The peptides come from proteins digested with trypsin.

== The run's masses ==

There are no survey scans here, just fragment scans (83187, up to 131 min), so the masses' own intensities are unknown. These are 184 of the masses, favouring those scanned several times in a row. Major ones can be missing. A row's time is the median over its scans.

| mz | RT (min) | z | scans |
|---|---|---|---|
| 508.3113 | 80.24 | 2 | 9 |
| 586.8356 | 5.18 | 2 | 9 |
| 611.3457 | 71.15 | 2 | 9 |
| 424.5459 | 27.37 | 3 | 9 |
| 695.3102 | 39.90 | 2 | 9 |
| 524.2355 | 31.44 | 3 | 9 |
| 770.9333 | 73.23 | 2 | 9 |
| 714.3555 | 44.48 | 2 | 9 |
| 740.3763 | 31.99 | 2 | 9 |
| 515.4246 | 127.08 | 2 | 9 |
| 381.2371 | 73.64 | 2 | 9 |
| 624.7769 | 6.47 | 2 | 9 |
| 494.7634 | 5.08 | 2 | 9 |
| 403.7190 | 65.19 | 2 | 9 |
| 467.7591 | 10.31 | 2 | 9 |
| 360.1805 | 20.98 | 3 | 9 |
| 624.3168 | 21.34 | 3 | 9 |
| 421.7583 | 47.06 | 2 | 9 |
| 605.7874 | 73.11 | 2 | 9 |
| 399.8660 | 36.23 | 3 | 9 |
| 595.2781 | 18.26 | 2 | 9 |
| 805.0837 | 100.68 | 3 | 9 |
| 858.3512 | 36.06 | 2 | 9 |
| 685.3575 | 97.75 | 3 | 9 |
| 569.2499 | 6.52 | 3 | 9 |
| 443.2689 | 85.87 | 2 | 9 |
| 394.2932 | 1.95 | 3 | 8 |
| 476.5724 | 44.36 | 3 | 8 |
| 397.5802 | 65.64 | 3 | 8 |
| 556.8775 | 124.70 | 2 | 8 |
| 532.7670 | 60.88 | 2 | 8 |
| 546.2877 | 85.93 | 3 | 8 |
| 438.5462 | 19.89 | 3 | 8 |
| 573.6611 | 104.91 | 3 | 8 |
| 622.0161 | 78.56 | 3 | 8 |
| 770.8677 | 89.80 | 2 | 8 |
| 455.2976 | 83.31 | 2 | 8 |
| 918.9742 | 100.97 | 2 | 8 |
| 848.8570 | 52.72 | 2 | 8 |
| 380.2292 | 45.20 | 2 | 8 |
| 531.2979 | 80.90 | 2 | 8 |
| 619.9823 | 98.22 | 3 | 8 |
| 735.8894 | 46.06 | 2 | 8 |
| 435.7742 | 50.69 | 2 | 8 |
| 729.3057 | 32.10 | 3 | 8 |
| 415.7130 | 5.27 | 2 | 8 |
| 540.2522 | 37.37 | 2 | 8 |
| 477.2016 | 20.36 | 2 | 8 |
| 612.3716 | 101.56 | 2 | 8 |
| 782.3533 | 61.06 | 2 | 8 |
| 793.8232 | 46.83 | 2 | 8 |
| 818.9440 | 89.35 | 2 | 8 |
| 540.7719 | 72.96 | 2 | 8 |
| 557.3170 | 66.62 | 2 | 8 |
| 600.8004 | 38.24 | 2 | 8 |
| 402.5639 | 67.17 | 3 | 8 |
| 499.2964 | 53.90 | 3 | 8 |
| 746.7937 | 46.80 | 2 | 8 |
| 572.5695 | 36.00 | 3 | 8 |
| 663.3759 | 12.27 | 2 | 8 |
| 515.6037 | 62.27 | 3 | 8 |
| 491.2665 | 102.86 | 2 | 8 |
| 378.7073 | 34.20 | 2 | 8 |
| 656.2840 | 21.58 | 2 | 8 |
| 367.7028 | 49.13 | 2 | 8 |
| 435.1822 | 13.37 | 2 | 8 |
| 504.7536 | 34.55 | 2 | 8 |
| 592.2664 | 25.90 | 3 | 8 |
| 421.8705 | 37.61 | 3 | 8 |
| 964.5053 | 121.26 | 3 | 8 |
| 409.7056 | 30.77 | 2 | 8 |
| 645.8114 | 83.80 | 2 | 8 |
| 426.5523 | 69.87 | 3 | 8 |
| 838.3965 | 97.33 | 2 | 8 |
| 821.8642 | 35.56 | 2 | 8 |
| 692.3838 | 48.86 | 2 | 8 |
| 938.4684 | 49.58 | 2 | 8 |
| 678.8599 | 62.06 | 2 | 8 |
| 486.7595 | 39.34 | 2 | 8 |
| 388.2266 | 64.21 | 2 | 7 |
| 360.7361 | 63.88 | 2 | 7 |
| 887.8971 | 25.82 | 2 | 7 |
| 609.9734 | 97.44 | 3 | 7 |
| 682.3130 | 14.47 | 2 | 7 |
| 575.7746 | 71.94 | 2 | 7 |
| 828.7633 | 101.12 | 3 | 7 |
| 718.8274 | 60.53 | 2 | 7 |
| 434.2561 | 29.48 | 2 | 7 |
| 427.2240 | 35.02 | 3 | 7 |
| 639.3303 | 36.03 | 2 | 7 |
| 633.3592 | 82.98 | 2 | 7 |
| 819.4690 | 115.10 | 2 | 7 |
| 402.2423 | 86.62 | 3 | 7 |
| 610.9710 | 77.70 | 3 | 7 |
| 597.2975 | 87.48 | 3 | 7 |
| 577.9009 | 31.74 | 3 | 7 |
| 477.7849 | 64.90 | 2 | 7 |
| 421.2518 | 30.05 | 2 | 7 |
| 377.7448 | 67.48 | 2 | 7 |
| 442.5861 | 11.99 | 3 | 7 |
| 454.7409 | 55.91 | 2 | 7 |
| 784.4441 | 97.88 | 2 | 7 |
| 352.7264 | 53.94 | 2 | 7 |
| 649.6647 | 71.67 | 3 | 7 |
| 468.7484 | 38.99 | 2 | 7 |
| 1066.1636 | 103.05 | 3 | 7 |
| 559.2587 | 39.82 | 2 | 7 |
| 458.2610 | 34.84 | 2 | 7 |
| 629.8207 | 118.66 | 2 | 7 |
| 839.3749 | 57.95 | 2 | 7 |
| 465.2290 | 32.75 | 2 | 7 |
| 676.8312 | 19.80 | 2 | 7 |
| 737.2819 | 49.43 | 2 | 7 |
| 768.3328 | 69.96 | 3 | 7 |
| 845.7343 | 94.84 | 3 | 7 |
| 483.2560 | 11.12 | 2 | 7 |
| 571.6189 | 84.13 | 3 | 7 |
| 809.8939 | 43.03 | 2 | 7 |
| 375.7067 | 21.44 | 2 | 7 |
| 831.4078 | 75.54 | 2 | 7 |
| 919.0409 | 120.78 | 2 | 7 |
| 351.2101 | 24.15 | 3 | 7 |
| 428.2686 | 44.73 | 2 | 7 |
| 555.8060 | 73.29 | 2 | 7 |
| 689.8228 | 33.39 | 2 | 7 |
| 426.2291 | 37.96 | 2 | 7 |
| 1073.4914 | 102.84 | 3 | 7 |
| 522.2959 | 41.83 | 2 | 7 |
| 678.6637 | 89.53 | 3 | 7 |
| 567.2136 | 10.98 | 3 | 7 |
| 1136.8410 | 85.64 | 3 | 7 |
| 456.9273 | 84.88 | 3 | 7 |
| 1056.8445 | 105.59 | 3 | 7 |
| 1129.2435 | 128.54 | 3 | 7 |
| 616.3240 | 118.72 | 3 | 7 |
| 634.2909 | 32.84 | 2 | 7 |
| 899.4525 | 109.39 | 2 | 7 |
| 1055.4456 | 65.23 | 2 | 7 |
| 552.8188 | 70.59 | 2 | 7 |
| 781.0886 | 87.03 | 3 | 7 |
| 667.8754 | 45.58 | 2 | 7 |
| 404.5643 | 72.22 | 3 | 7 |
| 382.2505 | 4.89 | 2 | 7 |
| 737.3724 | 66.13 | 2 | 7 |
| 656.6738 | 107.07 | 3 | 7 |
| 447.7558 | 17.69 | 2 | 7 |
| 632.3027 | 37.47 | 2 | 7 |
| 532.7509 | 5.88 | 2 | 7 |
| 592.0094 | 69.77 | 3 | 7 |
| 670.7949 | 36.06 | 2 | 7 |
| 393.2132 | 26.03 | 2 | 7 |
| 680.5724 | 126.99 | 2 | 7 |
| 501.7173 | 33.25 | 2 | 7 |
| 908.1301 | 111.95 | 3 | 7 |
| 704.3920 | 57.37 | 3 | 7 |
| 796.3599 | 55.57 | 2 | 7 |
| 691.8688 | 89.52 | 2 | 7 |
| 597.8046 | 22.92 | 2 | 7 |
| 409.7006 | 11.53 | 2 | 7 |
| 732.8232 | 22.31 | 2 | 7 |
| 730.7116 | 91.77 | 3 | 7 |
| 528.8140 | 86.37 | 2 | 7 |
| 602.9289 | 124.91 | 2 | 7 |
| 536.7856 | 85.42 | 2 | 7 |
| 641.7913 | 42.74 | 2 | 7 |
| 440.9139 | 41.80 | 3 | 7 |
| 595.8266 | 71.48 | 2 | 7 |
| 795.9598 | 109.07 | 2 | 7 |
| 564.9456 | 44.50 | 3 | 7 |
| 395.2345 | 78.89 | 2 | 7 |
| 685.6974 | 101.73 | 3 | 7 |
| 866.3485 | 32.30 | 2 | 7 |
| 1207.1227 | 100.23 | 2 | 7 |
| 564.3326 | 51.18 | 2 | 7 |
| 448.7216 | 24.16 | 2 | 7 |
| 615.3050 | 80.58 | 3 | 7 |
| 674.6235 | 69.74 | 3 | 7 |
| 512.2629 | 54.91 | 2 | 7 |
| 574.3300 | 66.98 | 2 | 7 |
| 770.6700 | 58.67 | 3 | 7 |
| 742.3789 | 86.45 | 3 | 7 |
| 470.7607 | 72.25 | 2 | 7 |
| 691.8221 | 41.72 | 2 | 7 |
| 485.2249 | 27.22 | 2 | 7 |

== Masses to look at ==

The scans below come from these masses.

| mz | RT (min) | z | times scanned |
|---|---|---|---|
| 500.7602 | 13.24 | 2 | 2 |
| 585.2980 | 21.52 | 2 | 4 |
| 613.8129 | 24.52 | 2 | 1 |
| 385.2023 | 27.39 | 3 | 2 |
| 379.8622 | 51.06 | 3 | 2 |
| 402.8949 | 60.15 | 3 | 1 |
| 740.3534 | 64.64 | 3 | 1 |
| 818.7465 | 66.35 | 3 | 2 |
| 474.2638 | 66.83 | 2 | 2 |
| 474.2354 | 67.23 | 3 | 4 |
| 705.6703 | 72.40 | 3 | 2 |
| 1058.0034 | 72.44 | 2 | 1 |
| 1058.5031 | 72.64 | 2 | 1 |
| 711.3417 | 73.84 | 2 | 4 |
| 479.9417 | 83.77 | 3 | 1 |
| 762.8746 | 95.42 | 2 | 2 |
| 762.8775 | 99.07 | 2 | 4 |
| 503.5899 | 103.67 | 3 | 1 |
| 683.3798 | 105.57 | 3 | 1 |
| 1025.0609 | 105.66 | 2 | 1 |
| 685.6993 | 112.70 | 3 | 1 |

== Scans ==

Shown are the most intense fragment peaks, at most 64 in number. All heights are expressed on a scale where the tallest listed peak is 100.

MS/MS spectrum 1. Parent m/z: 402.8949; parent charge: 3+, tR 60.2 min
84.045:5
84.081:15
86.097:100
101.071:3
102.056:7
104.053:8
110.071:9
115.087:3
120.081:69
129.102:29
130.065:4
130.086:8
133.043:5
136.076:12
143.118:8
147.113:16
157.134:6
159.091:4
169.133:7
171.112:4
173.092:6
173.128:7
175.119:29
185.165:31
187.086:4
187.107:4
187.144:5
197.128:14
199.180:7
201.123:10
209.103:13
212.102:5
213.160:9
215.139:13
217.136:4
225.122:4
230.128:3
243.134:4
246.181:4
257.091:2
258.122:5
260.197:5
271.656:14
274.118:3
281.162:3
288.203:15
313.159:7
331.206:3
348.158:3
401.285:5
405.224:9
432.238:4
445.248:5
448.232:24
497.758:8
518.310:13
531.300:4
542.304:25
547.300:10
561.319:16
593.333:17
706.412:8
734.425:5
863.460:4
Assignment: HAPVLFPNVGR
Est. probability: 95%
Fragment annotation: 86.097 immonium L/I; 110.071 immonium H; 120.081 immonium F; 169.133 int(PV-CO); 175.119 y1; 185.165 int(VL-CO); 197.128 int(PV); 209.103 b2; 212.102 int(PN); 213.160 int(VL); 271.656 y5++; 331.206 y3; 405.224 b4; 445.248 y4; 518.310 b5; 542.304 y5

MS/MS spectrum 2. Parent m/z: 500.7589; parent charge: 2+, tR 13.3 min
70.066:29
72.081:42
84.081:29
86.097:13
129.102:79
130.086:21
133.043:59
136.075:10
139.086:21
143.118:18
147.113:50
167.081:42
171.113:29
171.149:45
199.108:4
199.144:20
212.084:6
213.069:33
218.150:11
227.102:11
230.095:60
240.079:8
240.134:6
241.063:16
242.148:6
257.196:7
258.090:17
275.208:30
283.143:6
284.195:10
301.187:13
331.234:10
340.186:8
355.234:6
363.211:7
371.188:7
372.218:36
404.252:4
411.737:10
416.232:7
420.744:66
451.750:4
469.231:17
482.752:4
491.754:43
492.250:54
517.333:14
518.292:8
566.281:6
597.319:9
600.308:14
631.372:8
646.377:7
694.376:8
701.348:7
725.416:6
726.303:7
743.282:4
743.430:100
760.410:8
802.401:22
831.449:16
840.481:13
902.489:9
Assignment: C(+57.02)PPELEKK
Est. probability: 99%
Fragment annotation: 70.066 immonium P; 84.081 immonium K-NH3; 86.097 immonium L/I; 129.102 y1-H2O; 130.086 y1-NH3; 133.043 a1; 147.113 y1; 199.108 int(PE-CO); 227.102 int(PE); 230.095 a2; 240.079 b2-H2O; 257.196 y2-H2O; 258.090 b2; 275.208 y2; 340.186 int(PEL); 363.211 y6-H2O++; 372.218 y6++; 404.252 y3; 411.737 y7-H2O++; 420.744 y7++; 469.231 int(PELE); 491.754 p-H2O++; 492.250 p-NH3++; 517.333 y4; 566.281 int(PPELE); 597.319 int(PELEK); 646.377 y5; 694.376 int(PPELEK); 725.416 y6-H2O; 743.430 y6; 840.481 y7

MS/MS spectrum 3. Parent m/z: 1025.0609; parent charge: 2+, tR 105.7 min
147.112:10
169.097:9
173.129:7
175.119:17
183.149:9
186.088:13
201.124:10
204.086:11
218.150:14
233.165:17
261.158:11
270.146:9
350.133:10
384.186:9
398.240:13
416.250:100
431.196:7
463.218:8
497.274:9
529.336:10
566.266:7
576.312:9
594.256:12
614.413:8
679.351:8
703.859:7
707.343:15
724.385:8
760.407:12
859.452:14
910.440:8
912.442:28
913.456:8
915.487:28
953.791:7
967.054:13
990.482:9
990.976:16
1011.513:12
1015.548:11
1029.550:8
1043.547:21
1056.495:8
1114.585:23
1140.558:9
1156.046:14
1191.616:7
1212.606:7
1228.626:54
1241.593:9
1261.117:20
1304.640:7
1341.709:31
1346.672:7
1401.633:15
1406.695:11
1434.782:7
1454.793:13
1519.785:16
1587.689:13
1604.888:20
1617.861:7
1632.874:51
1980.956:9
Assignment: DTGRYGFLLPASQIIPTAK picked at isotope +1
Est. probability: 90%
Fragment annotation: 147.112 y1; 201.124 y2-NH3; 218.150 y2; 270.146 int(PTA); 384.186 int(PASQ); 398.240 y4-H2O; 416.250 y4; 497.274 int(PASQI); 529.336 y5; 703.859 b13++; 760.407 b14++; 910.440 b8; 967.054 y18++; 1015.548 p-H2O++; 1191.616 b11; 1406.695 b13; 1519.785 b14; 1604.888 a15; 1632.874 b15

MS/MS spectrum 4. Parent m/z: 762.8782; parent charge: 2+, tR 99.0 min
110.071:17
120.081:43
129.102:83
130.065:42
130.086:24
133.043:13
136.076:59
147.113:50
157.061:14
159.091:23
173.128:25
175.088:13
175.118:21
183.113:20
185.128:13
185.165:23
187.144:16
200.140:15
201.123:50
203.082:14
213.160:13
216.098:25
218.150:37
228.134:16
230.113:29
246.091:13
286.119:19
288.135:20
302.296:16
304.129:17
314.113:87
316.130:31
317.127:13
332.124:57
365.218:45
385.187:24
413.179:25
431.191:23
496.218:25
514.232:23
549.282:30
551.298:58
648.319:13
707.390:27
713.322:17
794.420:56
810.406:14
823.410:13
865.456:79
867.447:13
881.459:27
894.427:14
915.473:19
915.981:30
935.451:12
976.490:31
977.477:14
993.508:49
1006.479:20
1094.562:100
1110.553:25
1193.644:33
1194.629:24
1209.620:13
Assignment: EW(+15.99)VTQASGVWFAK
Est. probability: 75%
Runners-up: anything else 25%
Fragment annotation: 120.081 immonium F; 129.102 y1-H2O; 130.086 y1-NH3; 147.113 y1; 159.091 immonium W; 200.140 y2-H2O; 201.123 y2-NH3; 216.098 int(ASG); 218.150 y2; 230.113 int(TQ); 304.129 a2; 314.113 b2-H2O; 332.124 b2; 365.218 y3; 413.179 b3-H2O; 431.191 b3; 514.232 b4-H2O; 551.298 y4; 707.390 y6; 713.322 b6-H2O; 794.420 y7; 865.456 y8; 976.490 y9-NH3; 993.508 y9; 1094.562 y10

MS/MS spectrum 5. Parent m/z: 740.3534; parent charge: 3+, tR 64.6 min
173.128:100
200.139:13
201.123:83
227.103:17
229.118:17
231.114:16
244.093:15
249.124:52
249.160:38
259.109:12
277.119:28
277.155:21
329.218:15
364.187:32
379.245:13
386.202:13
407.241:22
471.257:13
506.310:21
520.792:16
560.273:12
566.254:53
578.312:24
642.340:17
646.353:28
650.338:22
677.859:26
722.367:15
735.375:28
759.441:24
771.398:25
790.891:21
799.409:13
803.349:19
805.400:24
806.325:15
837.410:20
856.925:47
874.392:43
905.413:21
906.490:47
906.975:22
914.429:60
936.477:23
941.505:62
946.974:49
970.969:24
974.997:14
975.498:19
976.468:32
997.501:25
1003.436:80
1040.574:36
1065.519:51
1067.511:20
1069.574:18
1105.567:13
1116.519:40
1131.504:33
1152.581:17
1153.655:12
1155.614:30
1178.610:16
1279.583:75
Assignment: EFIDDQDAGAPHFKELQEK picked at isotope +2
Est. probability: 99%
Fragment annotation: 244.093 int(DAG); 249.124 a2; 259.109 b2-H2O; 277.119 b2; 386.202 y3-H2O; 578.312 y9++; 642.340 y11++; 677.859 y12++; 735.375 y13++; 790.891 y14-NH3++; 799.409 y14++; 856.925 y15++; 905.413 y16-H2O++; 914.429 y16++; 970.969 y17++; 1155.614 y9

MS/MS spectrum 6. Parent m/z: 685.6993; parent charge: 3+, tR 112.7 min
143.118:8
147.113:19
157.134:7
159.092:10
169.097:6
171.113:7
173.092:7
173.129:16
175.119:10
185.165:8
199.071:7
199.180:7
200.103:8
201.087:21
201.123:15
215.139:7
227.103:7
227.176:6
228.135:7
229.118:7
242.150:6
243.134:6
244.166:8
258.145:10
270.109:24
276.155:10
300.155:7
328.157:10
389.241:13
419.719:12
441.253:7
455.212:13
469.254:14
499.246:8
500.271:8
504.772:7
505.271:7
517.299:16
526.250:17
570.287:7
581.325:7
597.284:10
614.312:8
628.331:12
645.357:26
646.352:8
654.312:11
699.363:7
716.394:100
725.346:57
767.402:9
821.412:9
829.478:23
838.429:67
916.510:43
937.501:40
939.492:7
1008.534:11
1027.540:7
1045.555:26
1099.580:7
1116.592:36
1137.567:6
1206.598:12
Assignment: no reliable match

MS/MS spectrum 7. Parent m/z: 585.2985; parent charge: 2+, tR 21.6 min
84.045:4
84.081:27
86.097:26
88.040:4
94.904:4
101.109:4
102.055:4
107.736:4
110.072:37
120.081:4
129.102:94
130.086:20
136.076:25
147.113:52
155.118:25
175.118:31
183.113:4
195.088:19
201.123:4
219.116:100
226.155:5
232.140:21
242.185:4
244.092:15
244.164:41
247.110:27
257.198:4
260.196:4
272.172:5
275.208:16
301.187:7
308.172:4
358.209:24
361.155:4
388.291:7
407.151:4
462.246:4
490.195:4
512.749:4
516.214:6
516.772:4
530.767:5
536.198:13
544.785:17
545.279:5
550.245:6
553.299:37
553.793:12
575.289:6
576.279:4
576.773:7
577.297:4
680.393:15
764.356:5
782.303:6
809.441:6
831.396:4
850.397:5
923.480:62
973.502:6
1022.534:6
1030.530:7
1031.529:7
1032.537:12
Assignment: M(+15.99)VNEYEIKK
Est. probability: 99%
Fragment annotation: 84.045 immonium E-H2O; 84.081 immonium K-NH3; 86.097 immonium L/I; 101.109 immonium K; 102.055 immonium E; 129.102 y1-H2O; 130.086 y1-NH3; 136.076 immonium Y; 147.113 y1; 183.113 b2-CH4SO; 219.116 a2; 242.185 int(IK); 244.092 int(NE); 247.110 b2; 257.198 y2-H2O; 275.208 y2; 361.155 b3; 388.291 y3; 462.246 y7++; 490.195 b4; 536.198 int(NEYE); 553.299 p-CH4SO++; 680.393 y5; 782.303 b6; 809.441 y6; 923.480 y7

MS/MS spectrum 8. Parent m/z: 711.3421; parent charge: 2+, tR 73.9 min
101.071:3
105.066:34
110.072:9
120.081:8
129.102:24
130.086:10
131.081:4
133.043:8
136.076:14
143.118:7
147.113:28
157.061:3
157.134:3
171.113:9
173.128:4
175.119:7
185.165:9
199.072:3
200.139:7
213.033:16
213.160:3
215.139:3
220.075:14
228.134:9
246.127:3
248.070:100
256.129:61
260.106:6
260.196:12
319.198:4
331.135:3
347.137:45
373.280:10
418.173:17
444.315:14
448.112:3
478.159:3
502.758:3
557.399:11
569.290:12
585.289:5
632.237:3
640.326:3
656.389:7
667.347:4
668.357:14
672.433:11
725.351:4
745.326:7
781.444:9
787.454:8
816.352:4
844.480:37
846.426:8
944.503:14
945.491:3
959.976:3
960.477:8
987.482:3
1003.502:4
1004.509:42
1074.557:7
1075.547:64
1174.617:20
Assignment: SC(+57.02)VAC(+57.02)GN(+0.98)DIALIK
Est. probability: 99%
Fragment annotation: 129.102 y1-H2O; 130.086 y1-NH3; 133.043 immonium C(cam); 143.118 int(VA-CO); 147.113 y1; 171.113 int(VA); 220.075 a2; 248.070 b2; 260.106 int(C(+57.02)V); 260.196 y2; 347.137 b3; 373.280 y3; 418.173 b4; 444.315 y4; 448.112 int(C(+57.02)GN(+0.98)D); 502.758 y9++; 557.399 y5; 672.433 y6; 787.454 y7; 844.480 y8; 987.482 y9-NH3; 1004.509 y9; 1075.547 y10; 1174.617 y11

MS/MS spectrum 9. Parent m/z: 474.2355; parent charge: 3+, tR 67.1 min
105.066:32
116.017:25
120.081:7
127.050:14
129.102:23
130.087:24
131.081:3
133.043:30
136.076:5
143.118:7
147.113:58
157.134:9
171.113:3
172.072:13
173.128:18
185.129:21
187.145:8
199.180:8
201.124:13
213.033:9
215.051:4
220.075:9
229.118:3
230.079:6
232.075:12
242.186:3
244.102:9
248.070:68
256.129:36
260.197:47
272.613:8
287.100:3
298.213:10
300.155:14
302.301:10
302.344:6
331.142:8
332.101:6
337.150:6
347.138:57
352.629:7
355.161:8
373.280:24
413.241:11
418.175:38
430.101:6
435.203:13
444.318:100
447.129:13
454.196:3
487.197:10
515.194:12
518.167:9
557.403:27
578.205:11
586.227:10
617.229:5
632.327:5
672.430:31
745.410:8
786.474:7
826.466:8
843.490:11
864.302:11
Relative to scan 8, the neutral mass is about 0.98 Da lighter. The peaks in common include scan 8's b3, b4, y1, y2, y3, y4, y5 and y6. Shifted by that mass: scan 8's y7 to 786.474, y8 to 843.490.
Assignment: SC(+57.02)VAC(+57.02)GNDIALIK
Est. probability: 99%
Fragment annotation: 129.102 y1-H2O; 130.087 y1-NH3; 133.043 immonium C(cam); 143.118 int(VA-CO); 147.113 y1; 157.134 int(IA-CO); 171.113 int(VA); 172.072 int(GN); 185.129 int(IA); 187.145 y3++; 201.124 int(DI-CO); 220.075 a2; 229.118 int(DI); 230.079 int(ND); 232.075 int(AC(+57.02)); 242.186 y2-H2O; 248.070 b2; 260.197 y2; 287.100 int(GND); 298.213 int(IAL); 300.155 int(DIA); 331.142 int(C(+57.02)VA); 332.101 int(C(+57.02)GN); 347.138 b3; 373.280 y3; 413.241 y8-H2O++; 418.175 b4; 444.318 y4; 447.129 int(C(+57.02)GND); 557.403 y5; 578.205 b5; 672.430 y6; 786.474 y7; 826.466 y8-NH3; 843.490 y8; 864.302 b8

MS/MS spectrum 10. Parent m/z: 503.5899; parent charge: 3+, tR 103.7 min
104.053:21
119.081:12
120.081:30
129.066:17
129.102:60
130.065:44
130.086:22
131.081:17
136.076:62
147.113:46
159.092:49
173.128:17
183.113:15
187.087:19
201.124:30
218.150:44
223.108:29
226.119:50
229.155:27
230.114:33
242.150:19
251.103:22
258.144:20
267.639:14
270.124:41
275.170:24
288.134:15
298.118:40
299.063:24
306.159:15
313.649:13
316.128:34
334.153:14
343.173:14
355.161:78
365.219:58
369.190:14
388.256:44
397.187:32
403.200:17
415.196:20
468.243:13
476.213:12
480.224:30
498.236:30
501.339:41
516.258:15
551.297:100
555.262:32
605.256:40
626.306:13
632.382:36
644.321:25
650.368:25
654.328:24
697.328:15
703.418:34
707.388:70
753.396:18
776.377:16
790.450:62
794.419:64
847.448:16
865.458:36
Assignment: EWVTQASGVWFAK
Est. probability: 99%
Fragment annotation: 120.081 immonium F; 129.102 y1-H2O; 130.086 y1-NH3; 147.113 y1; 159.092 immonium W; 183.113 y3++; 201.124 y2-NH3; 218.150 y2; 230.114 int(TQ); 267.639 y4-NH3++; 288.134 a2; 298.118 b2-H2O; 306.159 int(WF-CO); 316.128 b2; 334.153 int(WF); 365.219 y3; 397.187 b3-H2O; 415.196 b3; 498.236 b4-H2O; 551.297 y4; 650.368 y5; 697.328 b6-H2O; 707.388 y6; 794.419 y7; 847.448 y8-H2O; 865.458 y8

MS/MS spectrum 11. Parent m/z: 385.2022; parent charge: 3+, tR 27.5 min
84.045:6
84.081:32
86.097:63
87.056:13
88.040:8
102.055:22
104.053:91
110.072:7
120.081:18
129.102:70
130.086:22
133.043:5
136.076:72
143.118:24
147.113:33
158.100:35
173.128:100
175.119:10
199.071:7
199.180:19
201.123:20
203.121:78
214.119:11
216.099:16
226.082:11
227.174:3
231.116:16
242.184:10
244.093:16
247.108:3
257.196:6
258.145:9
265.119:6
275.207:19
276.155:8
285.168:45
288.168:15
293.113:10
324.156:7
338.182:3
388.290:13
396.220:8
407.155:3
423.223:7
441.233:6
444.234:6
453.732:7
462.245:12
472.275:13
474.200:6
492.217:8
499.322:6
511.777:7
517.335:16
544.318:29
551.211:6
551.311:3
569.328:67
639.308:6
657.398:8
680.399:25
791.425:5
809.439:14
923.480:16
Compared with scan 7, the neutral mass is about 16.00 Da lighter. Recurring here: scan 7's y1, y2, y3, y5, y6, y7 and y7++. Moved by the same mass: scan 7's b2 to 231.116, b4 to 474.200.
Assignment: MVNEYEIKK
Est. probability: 99%
Fragment annotation: 84.045 immonium E-H2O; 84.081 immonium K-NH3; 86.097 immonium L/I; 87.056 immonium N; 102.055 immonium E; 104.053 immonium M; 129.102 y1-H2O; 130.086 y1-NH3; 136.076 immonium Y; 147.113 y1; 203.121 a2; 214.119 int(VN); 216.099 int(NE-CO); 226.082 int(NE-H2O); 231.116 b2; 242.184 int(IK); 244.093 int(NE); 257.196 y2-H2O; 265.119 int(EY-CO); 275.207 y2; 293.113 int(EY); 388.290 y3; 396.220 y6-H2O++; 407.155 int(NEY); 453.732 y7-NH3++; 462.245 y7++; 474.200 b4; 499.322 y4-H2O; 511.777 y8++; 517.335 y4; 680.399 y5; 791.425 y6-H2O; 809.439 y6; 923.480 y7

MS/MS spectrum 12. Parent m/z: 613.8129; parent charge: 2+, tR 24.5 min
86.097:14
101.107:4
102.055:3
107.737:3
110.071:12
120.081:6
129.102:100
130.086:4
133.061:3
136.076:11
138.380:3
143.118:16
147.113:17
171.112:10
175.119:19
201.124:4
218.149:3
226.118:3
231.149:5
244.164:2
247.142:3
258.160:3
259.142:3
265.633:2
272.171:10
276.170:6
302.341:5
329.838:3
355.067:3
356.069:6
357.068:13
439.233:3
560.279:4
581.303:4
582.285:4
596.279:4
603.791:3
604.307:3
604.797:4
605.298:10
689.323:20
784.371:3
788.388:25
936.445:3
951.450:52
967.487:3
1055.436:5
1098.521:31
Assignment: KFYVEQQER
Est. probability: 99%
Fragment annotation: 101.107 a1; 102.055 immonium E; 120.081 immonium F; 136.076 immonium Y; 175.119 y1; 258.160 b2-H2O; 259.142 b2-NH3; 276.170 b2; 439.233 b3; 560.279 y4; 605.298 p-NH3++; 689.323 y5; 788.388 y6; 951.450 y7; 1098.521 y8

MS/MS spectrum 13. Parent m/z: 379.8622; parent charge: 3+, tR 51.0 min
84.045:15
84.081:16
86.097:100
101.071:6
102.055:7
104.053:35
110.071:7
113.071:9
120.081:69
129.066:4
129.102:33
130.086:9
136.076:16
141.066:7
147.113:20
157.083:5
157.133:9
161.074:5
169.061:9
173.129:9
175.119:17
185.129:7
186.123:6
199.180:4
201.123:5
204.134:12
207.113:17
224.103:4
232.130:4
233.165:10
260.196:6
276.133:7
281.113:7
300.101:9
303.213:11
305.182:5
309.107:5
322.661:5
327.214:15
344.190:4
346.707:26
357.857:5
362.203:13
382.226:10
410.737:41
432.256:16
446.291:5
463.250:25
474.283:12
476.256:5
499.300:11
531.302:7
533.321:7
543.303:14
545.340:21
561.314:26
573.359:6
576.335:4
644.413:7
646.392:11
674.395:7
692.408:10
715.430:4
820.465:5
Assignment: EGMGAFLEKR
Est. probability: 99%
Fragment annotation: 84.045 immonium E-H2O; 84.081 immonium K-NH3; 86.097 immonium L/I; 101.071 int(GA-CO); 102.055 a1; 104.053 immonium M; 120.081 immonium F; 129.066 int(GA); 169.061 b2-H2O; 175.119 y1; 276.133 int(GAF); 300.101 b3-H2O; 303.213 y2; 346.707 y5++; 382.226 y6++; 410.737 y7++; 432.256 y3; 476.256 y8++; 545.340 y4; 674.395 y5-H2O; 692.408 y5; 820.465 y7
Probably co-isolated: RLGFSLTGTGK/3 at m/z 379.55, with 147.113 y1; 204.134 y2; 305.182 y3; 327.214 b3; 362.203 y4; 463.250 y5; 474.283 b4; 561.314 b5; 576.335 y6

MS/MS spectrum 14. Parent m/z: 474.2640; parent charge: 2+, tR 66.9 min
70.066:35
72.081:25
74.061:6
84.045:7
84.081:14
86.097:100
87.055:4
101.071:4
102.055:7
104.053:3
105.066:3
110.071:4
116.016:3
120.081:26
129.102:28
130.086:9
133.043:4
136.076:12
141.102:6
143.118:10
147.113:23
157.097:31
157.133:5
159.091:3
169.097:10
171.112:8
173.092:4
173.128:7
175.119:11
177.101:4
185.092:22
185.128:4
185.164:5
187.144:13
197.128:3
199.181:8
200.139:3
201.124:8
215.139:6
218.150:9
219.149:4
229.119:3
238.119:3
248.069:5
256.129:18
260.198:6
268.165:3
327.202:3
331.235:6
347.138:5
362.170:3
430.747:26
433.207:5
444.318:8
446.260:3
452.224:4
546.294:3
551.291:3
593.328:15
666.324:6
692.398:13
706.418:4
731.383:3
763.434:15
Assignment: SPAVFDIAK
Est. probability: 99%
Fragment annotation: 70.066 immonium P; 72.081 immonium V; 84.081 immonium K-NH3; 86.097 immonium L/I; 120.081 immonium F; 129.102 y1-H2O; 130.086 y1-NH3; 141.102 int(PA-CO); 143.118 int(AV-CO); 147.113 y1; 157.097 a2; 157.133 int(IA-CO); 169.097 int(PA); 171.112 int(AV); 185.092 b2; 185.128 int(IA); 200.139 y2-H2O; 201.124 y2-NH3; 218.150 y2; 229.119 int(DI); 238.119 b3-H2O; 256.129 b3; 268.165 int(PAV); 331.235 y3; 362.170 int(VFD); 430.747 y8++; 433.207 int(AVFD); 446.260 y4; 593.328 y5; 692.398 y6; 763.434 y7

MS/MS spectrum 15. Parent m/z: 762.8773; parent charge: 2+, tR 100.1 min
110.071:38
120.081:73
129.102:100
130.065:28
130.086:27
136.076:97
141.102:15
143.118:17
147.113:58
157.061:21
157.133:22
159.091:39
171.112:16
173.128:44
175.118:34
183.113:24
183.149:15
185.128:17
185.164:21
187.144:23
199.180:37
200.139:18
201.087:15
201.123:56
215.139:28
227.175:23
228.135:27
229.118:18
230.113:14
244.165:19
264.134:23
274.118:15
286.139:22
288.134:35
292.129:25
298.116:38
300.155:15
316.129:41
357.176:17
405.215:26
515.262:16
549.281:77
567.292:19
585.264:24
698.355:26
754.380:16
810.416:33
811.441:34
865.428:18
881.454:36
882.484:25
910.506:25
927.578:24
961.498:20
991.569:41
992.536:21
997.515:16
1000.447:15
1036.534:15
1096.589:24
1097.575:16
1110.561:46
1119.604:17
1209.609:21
Relative to scan 10, the neutral mass is about 15.99 Da heavier. The peaks in common include that scan's b2 and y1. Moved by the same mass: scan 10's y4 to 567.292, y7 to 810.416, y8 to 881.454.
Assignment: EWVTQASGVW(+15.99)FAK
Est. probability: 75%
Runners-up: anything else 25%
Fragment annotation: 120.081 immonium F; 129.102 y1-H2O; 130.086 y1-NH3; 147.113 y1; 159.091 immonium W; 200.139 y2-H2O; 201.123 y2-NH3; 288.134 a2; 298.116 b2-H2O; 316.129 b2; 515.262 int(WVTQ); 549.281 y4-H2O; 567.292 y4; 698.355 y12++; 810.416 y7; 881.454 y8; 1110.561 y10

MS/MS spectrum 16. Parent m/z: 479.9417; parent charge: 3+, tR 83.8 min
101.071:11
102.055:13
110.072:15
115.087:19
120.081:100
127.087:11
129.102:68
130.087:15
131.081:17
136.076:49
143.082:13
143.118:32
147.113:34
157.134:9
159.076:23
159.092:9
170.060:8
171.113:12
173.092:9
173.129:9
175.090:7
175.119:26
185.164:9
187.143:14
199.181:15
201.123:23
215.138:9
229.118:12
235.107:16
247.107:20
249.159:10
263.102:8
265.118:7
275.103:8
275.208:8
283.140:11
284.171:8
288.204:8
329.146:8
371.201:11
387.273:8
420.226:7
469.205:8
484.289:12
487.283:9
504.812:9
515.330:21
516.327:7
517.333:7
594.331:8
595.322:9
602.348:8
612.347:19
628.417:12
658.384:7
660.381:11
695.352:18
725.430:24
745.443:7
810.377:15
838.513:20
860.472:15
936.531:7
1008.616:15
Assignment: TGDGVGILLQISHK
Est. probability: 99%
Fragment annotation: 101.071 immonium Q; 110.072 immonium H; 129.102 y1-H2O; 130.087 y1-NH3; 131.081 a2; 147.113 y1; 159.076 b2; 284.171 y2; 329.146 int(GDGV); 371.201 y3; 469.205 b6-H2O; 484.289 y4; 504.812 y9++; 594.331 y5-H2O; 595.322 y5-NH3; 612.347 y5; 725.430 y6; 838.513 y7; 1008.616 y9

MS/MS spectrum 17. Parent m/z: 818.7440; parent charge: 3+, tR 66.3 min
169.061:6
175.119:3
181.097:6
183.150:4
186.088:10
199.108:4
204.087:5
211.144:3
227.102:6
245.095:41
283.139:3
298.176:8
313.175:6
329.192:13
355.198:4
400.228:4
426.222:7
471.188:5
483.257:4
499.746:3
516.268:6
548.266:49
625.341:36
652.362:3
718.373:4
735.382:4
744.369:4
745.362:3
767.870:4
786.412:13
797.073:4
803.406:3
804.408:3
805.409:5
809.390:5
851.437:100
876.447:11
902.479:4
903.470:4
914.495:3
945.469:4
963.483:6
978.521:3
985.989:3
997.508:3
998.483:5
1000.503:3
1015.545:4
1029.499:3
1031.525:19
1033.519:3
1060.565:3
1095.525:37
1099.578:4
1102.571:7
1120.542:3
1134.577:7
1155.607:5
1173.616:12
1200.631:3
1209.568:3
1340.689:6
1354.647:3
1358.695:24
Assignment: GQPLSPEKYVTSAPM(+15.99)PEPQAPGR picked at isotope +1
Est. probability: 90%
Fragment annotation: 169.061 b2-NH3; 175.119 y1; 183.150 int(PL-CO); 186.088 b2; 199.108 int(PE-CO); 211.144 int(PL); 227.102 int(PE); 245.095 int(PM(+15.99)); 283.139 b3; 298.176 int(PLS); 313.175 y6++; 329.192 y3; 355.198 int(PEK); 400.228 y4; 426.222 y8++; 471.188 int(PM(+15.99)PE); 483.257 b5; 499.746 y9++; 516.268 y10-CH4SO++; 548.266 y10++; 625.341 y6; 652.362 int(PLSPEK); 718.373 int(PEKYVT); 797.073 p-CH4SO+++; 851.437 y8; 963.483 b18++; 985.989 y18++; 997.508 y19-CH4SO++; 998.483 y9; 1000.503 b9; 1029.499 y19++; 1031.525 y10-CH4SO; 1095.525 y10; 1099.578 b10; 1102.571 y11-CH4SO; 1134.577 y21++; 1200.631 b11; 1340.689 b13-H2O; 1354.647 y13; 1358.695 b13

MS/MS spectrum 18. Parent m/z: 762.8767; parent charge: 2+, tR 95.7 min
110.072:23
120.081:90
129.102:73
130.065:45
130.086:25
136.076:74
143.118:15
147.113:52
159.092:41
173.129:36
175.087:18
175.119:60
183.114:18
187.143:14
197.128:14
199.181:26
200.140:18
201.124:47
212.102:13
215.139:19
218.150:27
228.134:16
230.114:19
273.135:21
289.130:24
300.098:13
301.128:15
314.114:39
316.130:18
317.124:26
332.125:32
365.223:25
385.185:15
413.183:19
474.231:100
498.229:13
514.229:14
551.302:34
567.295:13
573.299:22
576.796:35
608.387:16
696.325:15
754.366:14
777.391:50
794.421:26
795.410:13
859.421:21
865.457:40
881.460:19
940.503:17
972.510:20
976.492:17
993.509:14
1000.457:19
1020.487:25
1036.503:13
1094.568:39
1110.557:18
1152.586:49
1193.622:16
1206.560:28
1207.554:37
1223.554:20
Relative to scan 10, the neutral mass is about 15.99 Da heavier. The peaks in common include scan 10's y1, y2, y3, y4, y7 and y8. Moved by the same mass: that scan's b2 to 332.125.
Assignment: EW(+15.99)VTQASGVWFAK
Est. probability: 75%
Runners-up: anything else 25%
Fragment annotation: 120.081 immonium F; 129.102 y1-H2O; 130.086 y1-NH3; 147.113 y1; 159.092 immonium W; 200.140 y2-H2O; 201.124 y2-NH3; 218.150 y2; 314.114 b2-H2O; 332.125 b2; 365.223 y3; 413.183 b3-H2O; 514.229 b4-H2O; 551.302 y4; 754.366 p-NH3++; 777.391 y7-NH3; 794.421 y7; 865.457 y8; 976.492 y9-NH3; 993.509 y9; 1094.568 y10; 1193.622 y11

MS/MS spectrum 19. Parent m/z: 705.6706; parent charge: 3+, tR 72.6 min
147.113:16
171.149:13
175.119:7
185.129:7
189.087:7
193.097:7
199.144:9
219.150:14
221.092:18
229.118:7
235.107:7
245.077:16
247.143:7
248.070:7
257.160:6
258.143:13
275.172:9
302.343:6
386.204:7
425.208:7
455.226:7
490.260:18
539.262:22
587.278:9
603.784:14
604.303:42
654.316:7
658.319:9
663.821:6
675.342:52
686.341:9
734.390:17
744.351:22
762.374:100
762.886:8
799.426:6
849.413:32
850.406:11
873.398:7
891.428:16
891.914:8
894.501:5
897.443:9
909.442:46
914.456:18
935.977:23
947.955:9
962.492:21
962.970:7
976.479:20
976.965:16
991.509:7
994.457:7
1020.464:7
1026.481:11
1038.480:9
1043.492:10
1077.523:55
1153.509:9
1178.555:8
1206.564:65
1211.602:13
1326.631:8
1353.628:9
Assignment: YGITREELDEFSANSQQK
Est. probability: 99%
Fragment annotation: 147.113 y1; 193.097 a2; 221.092 b2; 229.118 int(LD); 235.107 int(FS); 245.077 int(DE); 257.160 y2-H2O; 258.143 y2-NH3; 275.172 y2; 386.204 y3-NH3; 425.208 b7++; 455.226 y8++; 490.260 y4; 539.262 b9++; 587.278 y5-NH3; 603.784 b10++; 604.303 y5; 658.319 y6-NH3; 675.342 y6; 762.374 y7; 849.413 b7; 891.428 y15++; 909.442 y8; 947.955 y16++; 962.492 b8; 976.479 y17++; 1020.464 y9-H2O; 1038.480 y9; 1077.523 b9; 1153.509 y10; 1206.564 b10; 1353.628 b11

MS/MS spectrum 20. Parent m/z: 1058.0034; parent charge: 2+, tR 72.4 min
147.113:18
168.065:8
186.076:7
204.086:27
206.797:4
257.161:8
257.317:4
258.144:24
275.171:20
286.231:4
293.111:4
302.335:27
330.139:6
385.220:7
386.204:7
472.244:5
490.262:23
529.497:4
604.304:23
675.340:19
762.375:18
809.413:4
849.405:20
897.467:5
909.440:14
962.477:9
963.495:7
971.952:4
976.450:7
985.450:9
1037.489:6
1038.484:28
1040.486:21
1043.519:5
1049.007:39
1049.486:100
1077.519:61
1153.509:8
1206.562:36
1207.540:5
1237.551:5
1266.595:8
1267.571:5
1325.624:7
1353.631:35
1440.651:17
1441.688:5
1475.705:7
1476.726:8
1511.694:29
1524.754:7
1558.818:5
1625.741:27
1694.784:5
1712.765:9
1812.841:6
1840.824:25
Same neutral mass as scan 19, in a different charge state and at about the same time. Recurring here: scan 19's y2, y4, y5, y6, y7, y8, y9 and y10.
Assignment: YGITREELDEFSANSQQK
Est. probability: 99%
Fragment annotation: 147.113 y1; 257.161 y2-H2O; 258.144 y2-NH3; 275.171 y2; 330.139 int(NSQ); 385.220 y3-H2O; 386.204 y3-NH3; 490.262 y4; 604.304 y5; 675.340 y6; 762.375 y7; 849.405 b7; 909.440 y8; 1038.484 y9; 1049.007 p-H2O++; 1049.486 p-NH3++; 1077.519 b9; 1153.509 y10; 1206.562 b10; 1266.595 y11; 1353.631 b11; 1440.651 b12; 1511.694 b13; 1625.741 b14; 1712.765 b15; 1812.841 a16; 1840.824 b16

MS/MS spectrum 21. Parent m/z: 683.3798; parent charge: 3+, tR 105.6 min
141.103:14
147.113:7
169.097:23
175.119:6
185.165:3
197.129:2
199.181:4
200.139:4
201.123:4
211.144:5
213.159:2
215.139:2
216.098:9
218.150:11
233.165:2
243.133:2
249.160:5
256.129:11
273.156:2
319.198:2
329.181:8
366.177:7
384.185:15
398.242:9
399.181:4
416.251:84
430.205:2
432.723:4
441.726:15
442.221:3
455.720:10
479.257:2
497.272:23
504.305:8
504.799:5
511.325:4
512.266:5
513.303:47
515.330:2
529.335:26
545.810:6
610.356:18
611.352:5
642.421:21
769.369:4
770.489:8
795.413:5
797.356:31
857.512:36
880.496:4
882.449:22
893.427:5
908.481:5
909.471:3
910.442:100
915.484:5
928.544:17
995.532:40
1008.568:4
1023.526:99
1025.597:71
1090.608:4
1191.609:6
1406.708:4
Assignment: DTGRYGFLLPASQIIPTAK
Est. probability: 99%
Fragment annotation: 141.103 int(PA-CO); 147.113 y1; 169.097 int(PA); 200.139 y2-H2O; 201.123 y2-NH3; 211.144 int(LP); 216.098 int(SQ); 218.150 y2; 256.129 int(PAS); 319.198 y3; 329.181 int(SQI); 384.185 int(PASQ); 398.242 y4-H2O; 399.181 b7++; 416.251 y4; 430.205 b4; 455.720 b8++; 497.272 int(PASQI); 504.305 y10-H2O++; 511.325 y5-H2O; 512.266 b9++; 513.303 y10++; 529.335 y5; 610.356 int(PASQII); 611.352 y17+++; 642.421 y6; 797.356 b7; 857.512 y8; 882.449 a8; 910.442 b8; 928.544 y9; 995.532 a9; 1008.568 y10-NH3; 1023.526 b9; 1025.597 y10; 1191.609 b11; 1406.708 b13

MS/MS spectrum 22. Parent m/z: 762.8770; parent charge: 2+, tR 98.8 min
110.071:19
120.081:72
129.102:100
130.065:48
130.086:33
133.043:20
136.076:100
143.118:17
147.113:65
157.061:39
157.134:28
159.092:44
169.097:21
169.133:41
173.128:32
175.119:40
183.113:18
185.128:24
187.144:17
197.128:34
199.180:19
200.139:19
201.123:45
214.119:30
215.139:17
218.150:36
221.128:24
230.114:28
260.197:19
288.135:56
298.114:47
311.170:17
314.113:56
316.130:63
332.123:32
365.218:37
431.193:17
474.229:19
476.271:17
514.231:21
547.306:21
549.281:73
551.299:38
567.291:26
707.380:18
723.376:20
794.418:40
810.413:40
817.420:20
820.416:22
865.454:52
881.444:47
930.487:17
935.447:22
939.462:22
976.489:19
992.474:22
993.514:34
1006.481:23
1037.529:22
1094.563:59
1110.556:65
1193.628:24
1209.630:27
Assignment: no reliable match

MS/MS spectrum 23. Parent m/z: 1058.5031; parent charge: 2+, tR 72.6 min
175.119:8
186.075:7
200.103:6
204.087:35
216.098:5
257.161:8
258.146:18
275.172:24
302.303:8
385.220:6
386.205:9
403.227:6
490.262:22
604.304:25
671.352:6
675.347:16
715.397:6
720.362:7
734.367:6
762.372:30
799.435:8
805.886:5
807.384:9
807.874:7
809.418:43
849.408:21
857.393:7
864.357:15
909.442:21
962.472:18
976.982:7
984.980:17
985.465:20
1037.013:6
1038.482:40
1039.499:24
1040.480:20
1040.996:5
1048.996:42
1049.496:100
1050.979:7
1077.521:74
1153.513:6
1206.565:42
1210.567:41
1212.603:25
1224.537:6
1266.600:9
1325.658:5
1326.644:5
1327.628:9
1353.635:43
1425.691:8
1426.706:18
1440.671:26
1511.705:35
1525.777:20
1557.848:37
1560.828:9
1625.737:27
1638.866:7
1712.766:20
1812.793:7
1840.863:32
Assignment: YGITREELDEFSANSQQK picked at isotope +1
Est. probability: 99%
Fragment annotation: 216.098 int(SQ); 257.161 y2-H2O; 258.146 y2-NH3; 275.172 y2; 385.220 y3-H2O; 386.205 y3-NH3; 403.227 y3; 490.262 y4; 604.304 y5; 675.347 y6; 720.362 b6; 762.372 y7; 849.408 b7; 909.442 y8; 1038.482 y9; 1048.996 p-H2O++; 1049.496 p-NH3++; 1077.521 b9; 1153.513 y10; 1206.565 b10; 1266.600 y11; 1353.635 b11; 1440.671 b12; 1511.705 b13; 1625.737 b14; 1712.766 b15; 1840.863 b16

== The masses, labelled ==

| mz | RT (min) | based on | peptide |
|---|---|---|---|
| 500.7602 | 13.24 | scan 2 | C(+57.02)PPELEKK |
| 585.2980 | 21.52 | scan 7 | M(+15.99)VNEYEIKK |
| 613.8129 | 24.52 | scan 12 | KFYVEQQER |
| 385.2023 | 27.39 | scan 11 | MVNEYEIKK |
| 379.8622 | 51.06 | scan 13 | EGMGAFLEKR |
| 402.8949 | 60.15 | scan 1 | HAPVLFPNVGR |
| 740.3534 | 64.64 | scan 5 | EFIDDQDAGAPHFKELQEK picked at isotope +2 |
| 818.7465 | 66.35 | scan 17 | GQPLSPEKYVTSAPM(+15.99)PEPQAPGR picked at isotope +1 |
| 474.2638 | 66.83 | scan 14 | SPAVFDIAK |
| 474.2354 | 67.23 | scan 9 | SC(+57.02)VAC(+57.02)GNDIALIK |
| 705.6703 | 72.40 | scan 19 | YGITREELDEFSANSQQK |
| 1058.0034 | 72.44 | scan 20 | YGITREELDEFSANSQQK |
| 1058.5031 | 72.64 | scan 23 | YGITREELDEFSANSQQK picked at isotope +1 |
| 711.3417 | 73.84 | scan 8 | SC(+57.02)VAC(+57.02)GN(+0.98)DIALIK |
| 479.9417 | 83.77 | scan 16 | TGDGVGILLQISHK |
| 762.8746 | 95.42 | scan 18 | EW(+15.99)VTQASGVWFAK (uncertain) |
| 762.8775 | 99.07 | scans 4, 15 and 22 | EW(+15.99)VTQASGVWFAK (uncertain) |
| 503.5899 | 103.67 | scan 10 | EWVTQASGVWFAK |
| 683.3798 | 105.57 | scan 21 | DTGRYGFLLPASQIIPTAK |
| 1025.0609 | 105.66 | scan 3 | DTGRYGFLLPASQIIPTAK picked at isotope +1 |
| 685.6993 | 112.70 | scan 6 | unassigned |